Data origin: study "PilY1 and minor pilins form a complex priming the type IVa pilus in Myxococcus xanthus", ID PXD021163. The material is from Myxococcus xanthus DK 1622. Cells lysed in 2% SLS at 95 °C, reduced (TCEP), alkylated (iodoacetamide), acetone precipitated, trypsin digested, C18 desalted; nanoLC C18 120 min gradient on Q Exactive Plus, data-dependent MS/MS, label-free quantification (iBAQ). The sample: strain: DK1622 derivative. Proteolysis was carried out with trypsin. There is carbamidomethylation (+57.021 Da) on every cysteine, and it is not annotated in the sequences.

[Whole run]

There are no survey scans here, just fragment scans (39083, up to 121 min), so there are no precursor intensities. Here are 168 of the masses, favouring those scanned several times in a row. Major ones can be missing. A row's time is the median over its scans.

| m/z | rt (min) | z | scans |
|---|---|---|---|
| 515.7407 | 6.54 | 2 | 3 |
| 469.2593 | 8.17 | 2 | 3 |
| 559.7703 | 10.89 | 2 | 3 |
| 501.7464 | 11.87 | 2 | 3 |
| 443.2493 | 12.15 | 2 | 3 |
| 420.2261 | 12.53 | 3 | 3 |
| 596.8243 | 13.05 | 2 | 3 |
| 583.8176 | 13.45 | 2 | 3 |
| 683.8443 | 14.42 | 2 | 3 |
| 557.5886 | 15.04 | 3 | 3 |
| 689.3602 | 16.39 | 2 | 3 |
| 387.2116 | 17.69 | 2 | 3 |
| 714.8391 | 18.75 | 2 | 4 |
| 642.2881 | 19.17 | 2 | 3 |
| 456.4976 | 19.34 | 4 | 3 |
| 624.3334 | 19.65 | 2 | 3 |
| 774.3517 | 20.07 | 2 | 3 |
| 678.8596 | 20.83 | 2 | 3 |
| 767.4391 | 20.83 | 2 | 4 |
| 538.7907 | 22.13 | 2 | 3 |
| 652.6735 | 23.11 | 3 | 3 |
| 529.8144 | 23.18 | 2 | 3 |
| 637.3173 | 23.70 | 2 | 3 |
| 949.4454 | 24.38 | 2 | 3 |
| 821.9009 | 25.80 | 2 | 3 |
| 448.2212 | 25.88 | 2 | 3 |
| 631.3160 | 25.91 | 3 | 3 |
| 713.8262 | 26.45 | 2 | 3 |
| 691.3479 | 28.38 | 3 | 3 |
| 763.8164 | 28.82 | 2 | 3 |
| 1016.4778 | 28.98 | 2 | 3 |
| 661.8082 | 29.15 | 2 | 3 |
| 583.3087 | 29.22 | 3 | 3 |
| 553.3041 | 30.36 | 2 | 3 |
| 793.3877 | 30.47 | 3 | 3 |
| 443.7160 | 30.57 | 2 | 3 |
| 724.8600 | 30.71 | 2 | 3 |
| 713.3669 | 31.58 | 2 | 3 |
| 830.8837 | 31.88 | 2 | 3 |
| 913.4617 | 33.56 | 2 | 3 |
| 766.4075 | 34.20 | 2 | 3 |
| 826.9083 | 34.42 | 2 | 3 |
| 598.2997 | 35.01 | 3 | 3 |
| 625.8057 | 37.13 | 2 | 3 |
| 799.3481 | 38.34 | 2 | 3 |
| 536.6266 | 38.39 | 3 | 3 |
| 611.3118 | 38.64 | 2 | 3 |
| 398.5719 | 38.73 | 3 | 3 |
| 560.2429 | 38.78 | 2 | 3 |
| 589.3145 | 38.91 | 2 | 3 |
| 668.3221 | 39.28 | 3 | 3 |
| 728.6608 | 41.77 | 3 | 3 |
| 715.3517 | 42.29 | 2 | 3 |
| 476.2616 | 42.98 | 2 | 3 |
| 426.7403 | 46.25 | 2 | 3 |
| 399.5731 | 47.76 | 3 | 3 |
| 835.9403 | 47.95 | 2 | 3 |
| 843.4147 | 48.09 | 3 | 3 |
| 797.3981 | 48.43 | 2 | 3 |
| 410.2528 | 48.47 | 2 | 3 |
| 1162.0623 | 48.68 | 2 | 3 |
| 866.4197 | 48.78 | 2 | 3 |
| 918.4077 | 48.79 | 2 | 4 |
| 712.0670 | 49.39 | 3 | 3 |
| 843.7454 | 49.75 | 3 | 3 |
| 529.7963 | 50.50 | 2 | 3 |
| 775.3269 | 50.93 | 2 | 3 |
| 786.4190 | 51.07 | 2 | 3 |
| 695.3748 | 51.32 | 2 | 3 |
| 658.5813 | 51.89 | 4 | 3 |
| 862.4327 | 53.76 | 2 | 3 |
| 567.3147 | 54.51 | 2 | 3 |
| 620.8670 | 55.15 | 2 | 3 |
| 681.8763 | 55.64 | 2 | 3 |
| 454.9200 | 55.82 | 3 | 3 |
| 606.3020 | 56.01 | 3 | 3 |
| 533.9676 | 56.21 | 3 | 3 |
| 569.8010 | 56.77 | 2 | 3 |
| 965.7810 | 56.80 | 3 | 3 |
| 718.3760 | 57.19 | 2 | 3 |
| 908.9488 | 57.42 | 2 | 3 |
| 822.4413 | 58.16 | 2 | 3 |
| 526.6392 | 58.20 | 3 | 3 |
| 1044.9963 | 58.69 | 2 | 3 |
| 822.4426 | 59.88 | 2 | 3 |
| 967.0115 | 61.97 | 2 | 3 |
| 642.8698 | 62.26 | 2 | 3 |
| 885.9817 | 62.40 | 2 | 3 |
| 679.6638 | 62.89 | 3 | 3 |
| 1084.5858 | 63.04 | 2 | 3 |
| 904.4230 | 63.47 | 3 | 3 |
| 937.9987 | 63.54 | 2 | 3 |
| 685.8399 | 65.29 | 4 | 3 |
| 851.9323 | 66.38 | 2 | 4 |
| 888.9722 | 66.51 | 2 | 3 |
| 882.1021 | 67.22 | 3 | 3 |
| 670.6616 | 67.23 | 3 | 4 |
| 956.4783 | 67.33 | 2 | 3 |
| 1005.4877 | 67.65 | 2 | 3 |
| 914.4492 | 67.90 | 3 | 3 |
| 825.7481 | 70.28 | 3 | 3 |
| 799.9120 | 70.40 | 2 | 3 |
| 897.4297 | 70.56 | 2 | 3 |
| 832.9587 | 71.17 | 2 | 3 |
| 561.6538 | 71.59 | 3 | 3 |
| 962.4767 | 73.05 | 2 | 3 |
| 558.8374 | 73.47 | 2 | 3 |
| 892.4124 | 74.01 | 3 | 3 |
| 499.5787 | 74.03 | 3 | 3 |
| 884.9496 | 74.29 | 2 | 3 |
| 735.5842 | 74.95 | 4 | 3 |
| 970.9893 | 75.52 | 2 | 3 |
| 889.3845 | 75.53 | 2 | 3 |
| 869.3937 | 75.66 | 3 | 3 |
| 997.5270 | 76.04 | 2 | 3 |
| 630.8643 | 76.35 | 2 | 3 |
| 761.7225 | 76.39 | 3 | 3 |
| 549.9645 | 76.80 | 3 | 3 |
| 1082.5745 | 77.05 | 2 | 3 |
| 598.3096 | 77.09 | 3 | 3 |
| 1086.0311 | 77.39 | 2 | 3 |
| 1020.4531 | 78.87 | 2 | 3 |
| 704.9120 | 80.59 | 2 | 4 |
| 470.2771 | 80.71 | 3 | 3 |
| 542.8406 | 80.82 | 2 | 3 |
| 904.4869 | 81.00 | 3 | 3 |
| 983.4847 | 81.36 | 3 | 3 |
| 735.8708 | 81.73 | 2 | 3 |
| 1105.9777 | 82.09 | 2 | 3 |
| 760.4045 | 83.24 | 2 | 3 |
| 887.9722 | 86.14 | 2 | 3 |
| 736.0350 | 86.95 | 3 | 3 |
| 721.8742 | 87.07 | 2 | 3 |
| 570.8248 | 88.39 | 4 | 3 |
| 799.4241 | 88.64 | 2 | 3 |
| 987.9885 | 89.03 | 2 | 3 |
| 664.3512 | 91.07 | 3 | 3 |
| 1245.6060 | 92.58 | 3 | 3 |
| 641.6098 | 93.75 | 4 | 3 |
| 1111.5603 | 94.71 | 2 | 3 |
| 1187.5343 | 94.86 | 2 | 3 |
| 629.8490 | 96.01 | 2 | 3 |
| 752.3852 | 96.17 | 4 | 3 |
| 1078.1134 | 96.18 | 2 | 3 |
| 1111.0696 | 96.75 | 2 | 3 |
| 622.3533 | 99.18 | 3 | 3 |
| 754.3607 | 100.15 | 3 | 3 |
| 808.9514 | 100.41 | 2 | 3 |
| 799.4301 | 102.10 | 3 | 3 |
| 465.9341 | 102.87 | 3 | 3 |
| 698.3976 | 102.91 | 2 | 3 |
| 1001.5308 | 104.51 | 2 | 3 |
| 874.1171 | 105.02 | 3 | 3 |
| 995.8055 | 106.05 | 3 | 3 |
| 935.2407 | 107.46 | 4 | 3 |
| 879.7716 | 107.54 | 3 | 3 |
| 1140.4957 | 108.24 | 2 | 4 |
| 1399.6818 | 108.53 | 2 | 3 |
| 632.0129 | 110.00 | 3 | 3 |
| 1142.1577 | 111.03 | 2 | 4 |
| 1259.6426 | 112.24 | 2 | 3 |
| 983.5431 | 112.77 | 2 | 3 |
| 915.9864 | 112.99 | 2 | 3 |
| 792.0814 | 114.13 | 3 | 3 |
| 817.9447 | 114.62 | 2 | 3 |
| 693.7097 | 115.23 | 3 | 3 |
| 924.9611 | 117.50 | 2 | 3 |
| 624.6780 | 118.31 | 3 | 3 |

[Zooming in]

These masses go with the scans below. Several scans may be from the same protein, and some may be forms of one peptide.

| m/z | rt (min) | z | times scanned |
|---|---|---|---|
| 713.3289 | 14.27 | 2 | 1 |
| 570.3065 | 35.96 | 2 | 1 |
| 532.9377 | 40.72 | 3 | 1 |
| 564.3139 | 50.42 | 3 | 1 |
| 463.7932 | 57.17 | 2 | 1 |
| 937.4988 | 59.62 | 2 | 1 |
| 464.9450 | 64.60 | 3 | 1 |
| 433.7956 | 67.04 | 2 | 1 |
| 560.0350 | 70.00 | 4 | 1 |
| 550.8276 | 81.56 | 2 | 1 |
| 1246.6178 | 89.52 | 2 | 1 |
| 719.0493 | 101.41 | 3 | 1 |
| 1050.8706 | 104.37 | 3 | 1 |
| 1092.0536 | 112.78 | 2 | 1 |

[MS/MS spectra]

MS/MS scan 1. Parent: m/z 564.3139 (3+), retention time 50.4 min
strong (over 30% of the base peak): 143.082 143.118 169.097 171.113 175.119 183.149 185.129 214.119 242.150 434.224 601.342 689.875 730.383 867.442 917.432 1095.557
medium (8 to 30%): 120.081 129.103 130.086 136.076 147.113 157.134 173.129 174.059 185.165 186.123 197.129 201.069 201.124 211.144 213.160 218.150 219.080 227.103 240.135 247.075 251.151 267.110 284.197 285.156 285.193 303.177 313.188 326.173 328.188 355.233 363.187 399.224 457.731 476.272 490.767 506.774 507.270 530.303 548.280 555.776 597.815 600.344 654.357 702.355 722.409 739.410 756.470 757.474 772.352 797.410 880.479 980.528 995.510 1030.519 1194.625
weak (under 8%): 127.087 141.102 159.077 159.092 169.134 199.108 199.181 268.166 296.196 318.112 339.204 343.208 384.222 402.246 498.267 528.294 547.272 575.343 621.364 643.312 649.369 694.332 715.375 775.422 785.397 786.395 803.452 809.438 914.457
Plausible peptides:
1. AAAVALVDIHEAQVQR - 0.99
Source protein: PBS lyase HEAT-like repeat protein (MXAN_6961, Q1CWZ7)
Annotated peaks: b2+ 143.082, y1+ 175.119, a3+ 186.123, b3+ 214.119, int AAV 242.150, int VAL 284.197, a4+ 285.193, y2+ 303.177, b4+ 313.188, int LVD 328.188, int AVAL 355.233, b5+ 384.222, int ALVD 399.224, y3+ 402.246, y7++ 434.224, y8++ 490.767, y4+ 530.303, y9++ 548.280, y10++ 597.815, y5+ 601.342, y11++ 654.357, y12++ 689.875, y6+ 730.383, y13++ 739.410, y7+ 867.442, y8+ 980.528, y9+ 1095.557, y10+ 1194.625

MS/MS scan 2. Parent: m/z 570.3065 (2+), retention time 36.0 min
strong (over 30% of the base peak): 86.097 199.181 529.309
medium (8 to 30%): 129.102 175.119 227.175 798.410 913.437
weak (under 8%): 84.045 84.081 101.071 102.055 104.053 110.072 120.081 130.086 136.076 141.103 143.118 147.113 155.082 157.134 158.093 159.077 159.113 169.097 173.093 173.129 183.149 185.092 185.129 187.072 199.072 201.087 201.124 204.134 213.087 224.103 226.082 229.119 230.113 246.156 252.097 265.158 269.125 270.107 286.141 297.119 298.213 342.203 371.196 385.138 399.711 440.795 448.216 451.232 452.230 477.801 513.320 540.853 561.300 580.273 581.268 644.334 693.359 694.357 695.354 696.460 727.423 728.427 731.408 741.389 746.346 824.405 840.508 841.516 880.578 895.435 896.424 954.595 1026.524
Plausible peptides:
1. LLDGPDPSVAR - 0.99
Source protein: PBS lyase HEAT-like repeat protein (MXAN_6961, Q1CWZ7)
Annotated peaks: immonium L/I 86.097, int GP 155.082, y1-NH3+ 158.093, y1+ 175.119, int PS 185.092, a2+ 199.181, int LD-CO 201.124, int PD 213.087, b2+ 227.175, int LD 229.119, y2+ 246.156, y5++ 265.158, int DGP 270.107, int LDG 286.141, b3+ 342.203, y7++ 371.196, int DGPD 385.138, y8++ 399.711, y9-H2O++ 448.216, y5+ 529.309, precursor-H2O++ 561.300, y6+ 644.334, y7+ 741.389, y8+ 798.410, y9-H2O+ 895.435, y9+ 913.437, y10+ 1026.524

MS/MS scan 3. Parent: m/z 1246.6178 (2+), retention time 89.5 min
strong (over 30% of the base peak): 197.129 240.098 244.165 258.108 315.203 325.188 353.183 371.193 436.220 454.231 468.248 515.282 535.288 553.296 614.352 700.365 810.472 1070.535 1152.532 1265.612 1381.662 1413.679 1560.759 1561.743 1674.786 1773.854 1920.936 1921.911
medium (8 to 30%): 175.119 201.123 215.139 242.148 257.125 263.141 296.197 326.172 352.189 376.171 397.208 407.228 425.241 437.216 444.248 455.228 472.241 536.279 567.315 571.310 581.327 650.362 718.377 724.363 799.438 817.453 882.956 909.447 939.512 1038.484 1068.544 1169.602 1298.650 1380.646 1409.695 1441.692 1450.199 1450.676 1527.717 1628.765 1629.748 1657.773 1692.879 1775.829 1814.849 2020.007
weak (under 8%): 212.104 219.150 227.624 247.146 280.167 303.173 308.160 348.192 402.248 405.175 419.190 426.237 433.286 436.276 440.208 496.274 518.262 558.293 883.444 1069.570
Plausible peptides: none found

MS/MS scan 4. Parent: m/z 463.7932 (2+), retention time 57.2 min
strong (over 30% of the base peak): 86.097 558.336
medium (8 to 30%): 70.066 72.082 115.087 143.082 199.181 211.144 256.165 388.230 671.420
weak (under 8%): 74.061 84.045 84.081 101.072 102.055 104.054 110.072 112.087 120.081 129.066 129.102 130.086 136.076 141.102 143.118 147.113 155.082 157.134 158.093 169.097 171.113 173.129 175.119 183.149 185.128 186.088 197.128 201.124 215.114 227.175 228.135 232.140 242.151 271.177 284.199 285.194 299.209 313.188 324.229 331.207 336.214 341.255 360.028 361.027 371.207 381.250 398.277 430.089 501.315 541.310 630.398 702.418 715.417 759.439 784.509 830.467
Plausible peptides:
1. AALLGLGVGR - 0.99
Source protein: PBS lyase HEAT-like repeat protein (MXAN_6961, Q1CWZ7)
Annotated peaks: immonium V 72.082, immonium L/I 86.097, immonium R-NH3 112.087, a2+ 115.087, b2+ 143.082, int LG-CO 143.118, int AL-CO 157.134, y1-NH3+ 158.093, int LG 171.113, y1+ 175.119, int AL 185.128, int LL-CO 199.181, y2-NH3+ 215.114, int LL 227.175, int GLG 228.135, y2+ 232.140, b3+ 256.165, int LLG 284.199, y3+ 331.207, y7++ 336.214, y4-NH3+ 371.207, y4+ 388.230, y5+ 501.315, y6-NH3+ 541.310, y6+ 558.336, y7+ 671.420, y8+ 784.509

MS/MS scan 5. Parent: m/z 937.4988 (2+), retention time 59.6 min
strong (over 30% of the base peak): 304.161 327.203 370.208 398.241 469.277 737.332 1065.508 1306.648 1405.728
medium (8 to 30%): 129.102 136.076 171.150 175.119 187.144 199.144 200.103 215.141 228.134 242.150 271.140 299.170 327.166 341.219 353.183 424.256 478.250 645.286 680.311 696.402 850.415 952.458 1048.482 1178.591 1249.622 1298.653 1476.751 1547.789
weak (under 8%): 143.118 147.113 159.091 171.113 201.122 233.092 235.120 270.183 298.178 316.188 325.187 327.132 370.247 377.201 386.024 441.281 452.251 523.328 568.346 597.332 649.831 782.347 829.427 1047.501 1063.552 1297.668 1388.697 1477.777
Plausible peptides:
1. VVQAAVGAIQSLGSDTTEK - 0.99
Source protein: PBS lyase HEAT-like repeat protein (MXAN_6961, Q1CWZ7)
Annotated peaks: y1-H2O+ 129.102, int AV-CO 143.118, y1+ 147.113, int AV 171.113, a2+ 171.150, b2+ 199.144, int QA 200.103, int SL 201.122, int VQ 228.134, int IQ 242.150, int QAA 271.140, int VQA 299.170, b3+ 327.203, int VGAI 341.219, int VQAA 370.208, a4+ 370.247, y3+ 377.201, b4+ 398.241, a5+ 441.281, b5-NH3+ 452.251, b5+ 469.277, y4+ 478.250, b6+ 568.346, y6+ 680.311, b8+ 696.402, y7+ 737.332, y17-H2O++ 829.427, y8+ 850.415, y10-H2O+ 1047.501, y10-NH3+ 1048.482, y10+ 1065.508, y11+ 1178.591, y12+ 1249.622, y13+ 1306.648, y14-NH3+ 1388.697, y14+ 1405.728, y15+ 1476.751, y16+ 1547.789

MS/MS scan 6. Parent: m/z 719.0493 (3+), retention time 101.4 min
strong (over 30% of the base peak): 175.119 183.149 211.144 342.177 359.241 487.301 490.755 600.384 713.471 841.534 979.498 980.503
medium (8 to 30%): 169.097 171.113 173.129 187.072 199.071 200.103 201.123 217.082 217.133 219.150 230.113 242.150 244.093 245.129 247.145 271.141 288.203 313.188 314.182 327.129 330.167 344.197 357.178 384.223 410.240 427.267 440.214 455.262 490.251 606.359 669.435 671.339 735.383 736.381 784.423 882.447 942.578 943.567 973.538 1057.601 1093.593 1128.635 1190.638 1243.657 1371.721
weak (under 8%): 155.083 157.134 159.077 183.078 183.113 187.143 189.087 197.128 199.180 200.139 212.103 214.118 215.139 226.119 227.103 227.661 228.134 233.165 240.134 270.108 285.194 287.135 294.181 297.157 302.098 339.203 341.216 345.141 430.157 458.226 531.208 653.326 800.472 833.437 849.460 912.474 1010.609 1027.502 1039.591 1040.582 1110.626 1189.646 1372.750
Plausible peptides:
1. AAAGALSELGADADTQILQALR - 0.99
Source protein: PBS lyase HEAT-like repeat protein (MXAN_6961, Q1CWZ7)
Annotated peaks: int AD-CO 159.077, int LG 171.113, int LS-CO 173.129, y1+ 175.119, int LS-H2O 183.113, int AD 187.072, int SE-CO 189.087, int SE-H2O 199.071, int QA 200.103, int LS 201.123, int TQ-H2O 212.103, b3+ 214.118, int SE 217.082, int TQ 230.113, int QI 242.150, int GAD 244.093, b4+ 271.141, y2+ 288.203, int DAD 302.098, int LQA 313.188, a5+ 314.182, int DTQ-H2O 327.129, int LSE 330.167, b5+ 342.177, int DTQ 345.141, int LGAD 357.178, y3+ 359.241, a6+ 427.267, b6+ 455.262, int DTQI 458.226, y4+ 487.301, y5+ 600.384, b8-H2O+ 653.326, b8+ 671.339, y6+ 713.471, b9+ 784.423, y7+ 841.534, b11+ 912.474, y8+ 942.578, b12+ 1027.502, y9-H2O+ 1039.591, y9-NH3+ 1040.582, y9+ 1057.601, y10-H2O+ 1110.626, y10+ 1128.635, y11+ 1243.657, y13+ 1371.721

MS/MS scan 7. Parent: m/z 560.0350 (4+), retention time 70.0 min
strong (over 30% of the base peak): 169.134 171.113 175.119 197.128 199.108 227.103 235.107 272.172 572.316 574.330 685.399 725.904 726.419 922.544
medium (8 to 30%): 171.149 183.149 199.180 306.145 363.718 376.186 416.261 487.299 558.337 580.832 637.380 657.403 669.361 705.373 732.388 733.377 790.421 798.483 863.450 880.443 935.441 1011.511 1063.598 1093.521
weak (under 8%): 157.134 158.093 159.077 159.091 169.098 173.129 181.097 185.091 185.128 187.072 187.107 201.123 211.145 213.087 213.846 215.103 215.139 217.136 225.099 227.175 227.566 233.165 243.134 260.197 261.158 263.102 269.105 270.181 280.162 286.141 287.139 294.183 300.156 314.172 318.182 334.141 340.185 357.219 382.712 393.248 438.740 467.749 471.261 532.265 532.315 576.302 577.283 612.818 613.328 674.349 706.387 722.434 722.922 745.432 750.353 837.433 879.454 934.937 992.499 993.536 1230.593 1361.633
Plausible peptides:
1. VAVVDALAHMHTESAMSALQR - 0.99
Source protein: PBS lyase HEAT-like repeat protein (MXAN_6961, Q1CWZ7)
Annotated peaks: y1-NH3+ 158.093, b2+ 171.113, y1+ 175.119, b3+ 270.181, y3+ 416.261, y4+ 487.299, y5+ 574.330, y6+ 705.373, y8+ 863.450, y17++ 934.937, y10+ 1093.521, y11+ 1230.593, y12+ 1361.633

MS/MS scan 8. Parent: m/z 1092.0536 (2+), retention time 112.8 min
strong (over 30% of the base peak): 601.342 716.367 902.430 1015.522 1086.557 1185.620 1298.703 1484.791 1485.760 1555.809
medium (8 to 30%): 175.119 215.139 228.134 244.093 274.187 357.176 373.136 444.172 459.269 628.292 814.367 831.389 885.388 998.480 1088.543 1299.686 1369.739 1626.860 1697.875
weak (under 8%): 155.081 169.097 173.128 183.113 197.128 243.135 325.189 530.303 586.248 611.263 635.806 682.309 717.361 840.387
Plausible peptides:
1. LNEEAAADAIVALADDAAGQVR - 0.99
Source protein: PBS lyase HEAT-like repeat protein (MXAN_6961, Q1CWZ7)
Annotated peaks: y1+ 175.119, b2+ 228.134, int NE 244.093, y2+ 274.187, b3+ 357.176, int NEE 373.136, int NEEA 444.172, y4+ 459.269, y5+ 530.303, y6+ 601.342, b6-NH3+ 611.263, b6+ 628.292, b7-NH3+ 682.309, y7+ 716.367, b8+ 814.367, y8+ 831.389, b9+ 885.388, y9+ 902.430, b10+ 998.480, y10+ 1015.522, y11+ 1086.557, y12+ 1185.620, y13+ 1298.703, y14+ 1369.739, y15+ 1484.791, y16+ 1555.809, y17+ 1626.860, y18+ 1697.875

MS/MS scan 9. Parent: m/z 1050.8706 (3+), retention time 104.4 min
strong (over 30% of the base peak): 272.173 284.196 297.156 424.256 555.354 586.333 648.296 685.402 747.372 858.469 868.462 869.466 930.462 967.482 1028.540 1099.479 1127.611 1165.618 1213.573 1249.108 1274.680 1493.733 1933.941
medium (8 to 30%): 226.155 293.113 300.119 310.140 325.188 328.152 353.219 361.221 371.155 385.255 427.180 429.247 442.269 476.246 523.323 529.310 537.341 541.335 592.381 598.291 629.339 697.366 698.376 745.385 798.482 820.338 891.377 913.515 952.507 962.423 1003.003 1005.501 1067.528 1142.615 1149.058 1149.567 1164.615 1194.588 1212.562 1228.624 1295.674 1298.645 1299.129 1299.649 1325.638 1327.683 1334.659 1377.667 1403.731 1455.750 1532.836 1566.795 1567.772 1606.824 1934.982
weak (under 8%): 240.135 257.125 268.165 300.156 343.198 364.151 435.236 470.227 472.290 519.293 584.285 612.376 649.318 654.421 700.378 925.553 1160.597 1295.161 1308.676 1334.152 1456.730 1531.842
Plausible peptides:
1. LVALSAVAEYEAPETLPALLHAAGDGDDSVR - 0.99
Source protein: PBS lyase HEAT-like repeat protein (MXAN_6961, Q1CWZ7)
Annotated peaks: b3+ 284.196, int VAE 300.156, int PET-H2O 310.140, int PET 328.152, int ALSA 343.198, y3+ 361.221, int AEY 364.151, int EAPE 427.180, y4+ 476.246, b6-H2O+ 537.341, b6+ 555.354, y6+ 648.296, b7+ 654.421, y15++ 747.372, y8+ 820.338, y9+ 891.377, y10+ 962.423, y19++ 967.482, y20++ 1003.003, y21++ 1067.528, y11+ 1099.479, y22++ 1149.058, y22++ isotope 1149.567, y12+ 1212.562, y23++ 1213.573, y24++ 1249.108, y25++ 1298.645, y13+ 1325.638, y26++ 1334.152, y26++ isotope 1334.659, y27++ 1377.667, y15+ 1493.733, y16+ 1606.824, y19+ 1933.941

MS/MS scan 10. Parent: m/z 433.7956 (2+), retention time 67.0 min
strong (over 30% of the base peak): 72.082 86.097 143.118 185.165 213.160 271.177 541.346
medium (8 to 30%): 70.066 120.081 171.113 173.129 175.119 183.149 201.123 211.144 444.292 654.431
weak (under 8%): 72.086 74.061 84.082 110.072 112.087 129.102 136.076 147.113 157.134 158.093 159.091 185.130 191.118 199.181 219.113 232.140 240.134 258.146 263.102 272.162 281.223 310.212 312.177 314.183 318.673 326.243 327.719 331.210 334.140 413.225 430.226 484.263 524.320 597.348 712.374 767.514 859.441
Plausible peptides:
1. VLLPLVGR - 0.99
Source protein: PBS lyase HEAT-like repeat protein (MXAN_6961, Q1CWZ7)
Annotated peaks: immonium P 70.066, immonium V 72.082, immonium L/I 86.097, immonium R-NH3 112.087, y1-NH3+ 158.093, y1+ 175.119, int LP-CO 183.149, a2+ 185.165, int LP 211.144, b2+ 213.160, y2+ 232.140, y5++ 271.177, int PLV 310.212, y3-NH3+ 314.183, b3+ 326.243, y6++ 327.719, y3+ 331.210, y4+ 444.292, y5-NH3+ 524.320, y5+ 541.346, y6+ 654.431, y7+ 767.514
Another precursor seems to contribute: GLSIAFDLATHR (3+), giving b2+ 171.113, b3+ 258.146, y2+ 312.177, y3+ 413.225, y4+ 484.263, y5+ 597.348, y6+ 712.374, y7+ 859.441

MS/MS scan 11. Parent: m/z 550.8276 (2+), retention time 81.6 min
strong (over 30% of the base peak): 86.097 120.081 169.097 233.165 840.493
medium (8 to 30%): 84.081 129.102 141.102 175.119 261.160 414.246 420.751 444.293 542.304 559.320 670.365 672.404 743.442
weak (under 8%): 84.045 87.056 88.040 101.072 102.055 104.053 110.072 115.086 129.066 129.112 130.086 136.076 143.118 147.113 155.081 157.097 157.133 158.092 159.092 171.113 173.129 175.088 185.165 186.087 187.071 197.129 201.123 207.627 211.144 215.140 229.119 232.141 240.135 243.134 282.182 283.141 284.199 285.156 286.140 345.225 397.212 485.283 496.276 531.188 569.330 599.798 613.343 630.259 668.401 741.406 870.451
Plausible peptides:
1. IFPAIDVLGR - 0.99
Source protein: PBS lyase HEAT-like repeat protein (MXAN_6961, Q1CWZ7)
Annotated peaks: immonium L/I 86.097, immonium D 88.040, immonium F 120.081, int PA-CO 141.102, int LG-CO 143.118, y1-NH3+ 158.092, int PA 169.097, int LG 171.113, y1+ 175.119, int ID-CO 201.123, int ID 229.119, y2+ 232.141, a2+ 233.165, b2+ 261.160, int PAI 282.182, y3+ 345.225, int PAID 397.212, y8++ 420.751, y4+ 444.293, y9-H2O++ 485.283, int PAIDV 496.276, y5+ 559.320, y6+ 672.404, y7+ 743.442, y8+ 840.493

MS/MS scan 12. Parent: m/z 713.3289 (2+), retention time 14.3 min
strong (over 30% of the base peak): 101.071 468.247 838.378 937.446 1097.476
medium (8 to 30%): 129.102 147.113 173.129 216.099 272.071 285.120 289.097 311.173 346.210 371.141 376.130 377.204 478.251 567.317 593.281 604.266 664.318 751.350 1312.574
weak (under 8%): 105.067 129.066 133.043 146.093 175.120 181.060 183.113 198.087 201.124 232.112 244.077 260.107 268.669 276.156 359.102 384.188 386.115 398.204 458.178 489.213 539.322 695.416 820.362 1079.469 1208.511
Plausible peptides:
1. LSQCVSSADTTEK - 0.99
Source protein: PBS lyase HEAT-like repeat protein (MXAN_6961, Q1CWZ7)
Annotated peaks: immonium Q 101.071, y1-H2O+ 129.102, immonium C(cam) 133.043, y1+ 147.113, a2+ 173.129, b2-H2O+ 183.113, int SQ-H2O 198.087, b2+ 201.124, int SQ 216.099, int CV-CO 232.112, int CV 260.107, y2+ 276.156, int QC 289.097, b3-H2O+ 311.173, int SQC 376.130, y3+ 377.204, y4+ 478.251, b4+ 489.213, y5+ 593.281, y11-H2O++ 604.266, y6+ 664.318, y7+ 751.350, y8-H2O+ 820.362, y8+ 838.378, y9+ 937.446, y10-H2O+ 1079.469, y10+ 1097.476, y11-NH3+ 1208.511, y12+ 1312.574

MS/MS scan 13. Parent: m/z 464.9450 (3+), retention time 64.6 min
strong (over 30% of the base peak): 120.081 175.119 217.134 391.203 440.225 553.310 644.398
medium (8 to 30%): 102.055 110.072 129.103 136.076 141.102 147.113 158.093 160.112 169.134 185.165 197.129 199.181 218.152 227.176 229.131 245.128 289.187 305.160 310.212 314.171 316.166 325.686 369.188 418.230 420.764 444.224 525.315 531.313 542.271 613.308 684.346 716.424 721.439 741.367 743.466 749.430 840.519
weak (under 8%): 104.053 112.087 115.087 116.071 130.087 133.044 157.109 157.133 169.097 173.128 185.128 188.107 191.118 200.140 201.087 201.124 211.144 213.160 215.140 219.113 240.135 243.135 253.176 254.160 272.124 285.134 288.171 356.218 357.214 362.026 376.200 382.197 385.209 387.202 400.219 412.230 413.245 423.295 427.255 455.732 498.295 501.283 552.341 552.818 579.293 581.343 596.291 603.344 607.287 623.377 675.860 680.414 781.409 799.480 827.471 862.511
Plausible peptides:
1. RPDALPVLLEAAK - 0.99
Source protein: PBS lyase HEAT-like repeat protein (MXAN_6961, Q1CWZ7)
Annotated peaks: immonium E 102.055, immonium R-NH3 112.087, y1-H2O+ 129.103, y1-NH3+ 130.087, y1+ 147.113, y2-H2O+ 200.140, y2-NH3+ 201.124, y2+ 218.152, b2+ 254.160, int EAA 272.124, y3+ 289.187, int LPV 310.212, int LEA 314.171, b6++ 325.686, int LLE 356.218, b3+ 369.188, int LEAA 385.209, y4-H2O+ 400.219, a4+ 412.230, y4+ 418.230, y8++ 420.764, int LPVL 423.295, int LLEA 427.255, b4+ 440.225, a5+ 525.315, y5+ 531.313, int PVLLE 552.341, b10++ 552.818, b5+ 553.310, int PVLLEA 623.377, y6+ 644.398, a7+ 721.439, y7+ 743.466, b7+ 749.430, y8+ 840.519, b8+ 862.511

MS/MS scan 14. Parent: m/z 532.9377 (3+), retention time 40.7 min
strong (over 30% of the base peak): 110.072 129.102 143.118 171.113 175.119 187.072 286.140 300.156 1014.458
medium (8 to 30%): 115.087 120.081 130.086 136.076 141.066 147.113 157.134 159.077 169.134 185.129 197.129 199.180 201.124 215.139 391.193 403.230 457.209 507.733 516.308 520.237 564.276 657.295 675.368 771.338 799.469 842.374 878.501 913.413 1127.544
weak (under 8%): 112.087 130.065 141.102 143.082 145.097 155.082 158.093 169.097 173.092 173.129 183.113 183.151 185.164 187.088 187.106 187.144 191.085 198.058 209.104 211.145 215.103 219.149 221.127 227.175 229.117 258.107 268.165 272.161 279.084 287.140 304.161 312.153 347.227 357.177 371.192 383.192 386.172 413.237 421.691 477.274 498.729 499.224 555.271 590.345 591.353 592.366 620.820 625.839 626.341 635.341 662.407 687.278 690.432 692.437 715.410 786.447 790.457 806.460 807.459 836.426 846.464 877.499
Plausible peptides:
1. AVDALLTAANHESER - 0.99
Source protein: PBS lyase HEAT-like repeat protein (MXAN_6961, Q1CWZ7)
Annotated peaks: immonium H 110.072, immonium R-NH3 112.087, int AA-CO 115.087, int AA 143.082, a2+ 143.118, int TA-CO 145.097, int TA-H2O 155.082, int AL-CO 157.134, y1-NH3+ 158.093, int DA-CO 159.077, b2+ 171.113, int TA 173.092, y1+ 175.119, int AL 185.129, int DA 187.072, int VD-CO 187.106, int LT-CO 187.144, int LT-H2O 197.129, int LL-CO 199.180, int VD 215.103, int LT 215.139, int LL 227.175, b3+ 286.140, int DAL 300.156, y2+ 304.161, b4+ 357.177, y6++ 386.172, y3+ 391.193, int DALL 413.237, y7++ 421.691, y8++ 457.209, y9-H2O++ 498.729, y9-NH3++ 499.224, y9++ 507.733, y4+ 520.237, y10-H2O++ 555.271, y10++ 564.276, y11++ 620.820, y5+ 657.295, y6+ 771.338, y7+ 842.374, y8+ 913.413, y9+ 1014.458, y10+ 1127.544

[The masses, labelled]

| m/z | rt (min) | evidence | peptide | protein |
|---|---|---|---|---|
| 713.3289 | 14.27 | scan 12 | LSQCVSSADTTEK | PBS lyase HEAT-like repeat protein (Q1CWZ7) |
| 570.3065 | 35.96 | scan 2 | LLDGPDPSVAR | PBS lyase HEAT-like repeat protein (Q1CWZ7) |
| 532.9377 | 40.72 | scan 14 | AVDALLTAANHESER | PBS lyase HEAT-like repeat protein (Q1CWZ7) |
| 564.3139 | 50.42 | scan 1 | AAAVALVDIHEAQVQR | PBS lyase HEAT-like repeat protein (Q1CWZ7) |
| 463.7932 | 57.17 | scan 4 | AALLGLGVGR | PBS lyase HEAT-like repeat protein (Q1CWZ7) |
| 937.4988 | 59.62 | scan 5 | VVQAAVGAIQSLGSDTTEK | PBS lyase HEAT-like repeat protein (Q1CWZ7) |
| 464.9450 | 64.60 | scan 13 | RPDALPVLLEAAK | PBS lyase HEAT-like repeat protein (Q1CWZ7) |
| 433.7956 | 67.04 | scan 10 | VLLPLVGR | PBS lyase HEAT-like repeat protein (Q1CWZ7) |
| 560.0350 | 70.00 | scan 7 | VAVVDALAHMHTESAMSALQR | PBS lyase HEAT-like repeat protein (Q1CWZ7) |
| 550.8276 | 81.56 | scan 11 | IFPAIDVLGR | PBS lyase HEAT-like repeat protein (Q1CWZ7) |
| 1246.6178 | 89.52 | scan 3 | unknown | - |
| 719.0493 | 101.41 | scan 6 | AAAGALSELGADADTQILQALR | PBS lyase HEAT-like repeat protein (Q1CWZ7) |
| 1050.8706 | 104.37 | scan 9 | LVALSAVAEYEAPETLPALLHAAGDGDDSVR | PBS lyase HEAT-like repeat protein (Q1CWZ7) |
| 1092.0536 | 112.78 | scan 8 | LNEEAAADAIVALADDAAGQVR | PBS lyase HEAT-like repeat protein (Q1CWZ7) |

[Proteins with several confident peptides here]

- Scans 1, 2, 4, 5, 6, 7, 8, 9, 10, 11, 12, 13 and 14: 13 peptides of PBS lyase HEAT-like repeat protein (MXAN_6961, Q1CWZ7). These scans cover residues 175-184, 237-252, 275-287, 309-341, 350-357, 407-425, 485-499, 543-585, 597-619 and 627-657 of its 788 residues.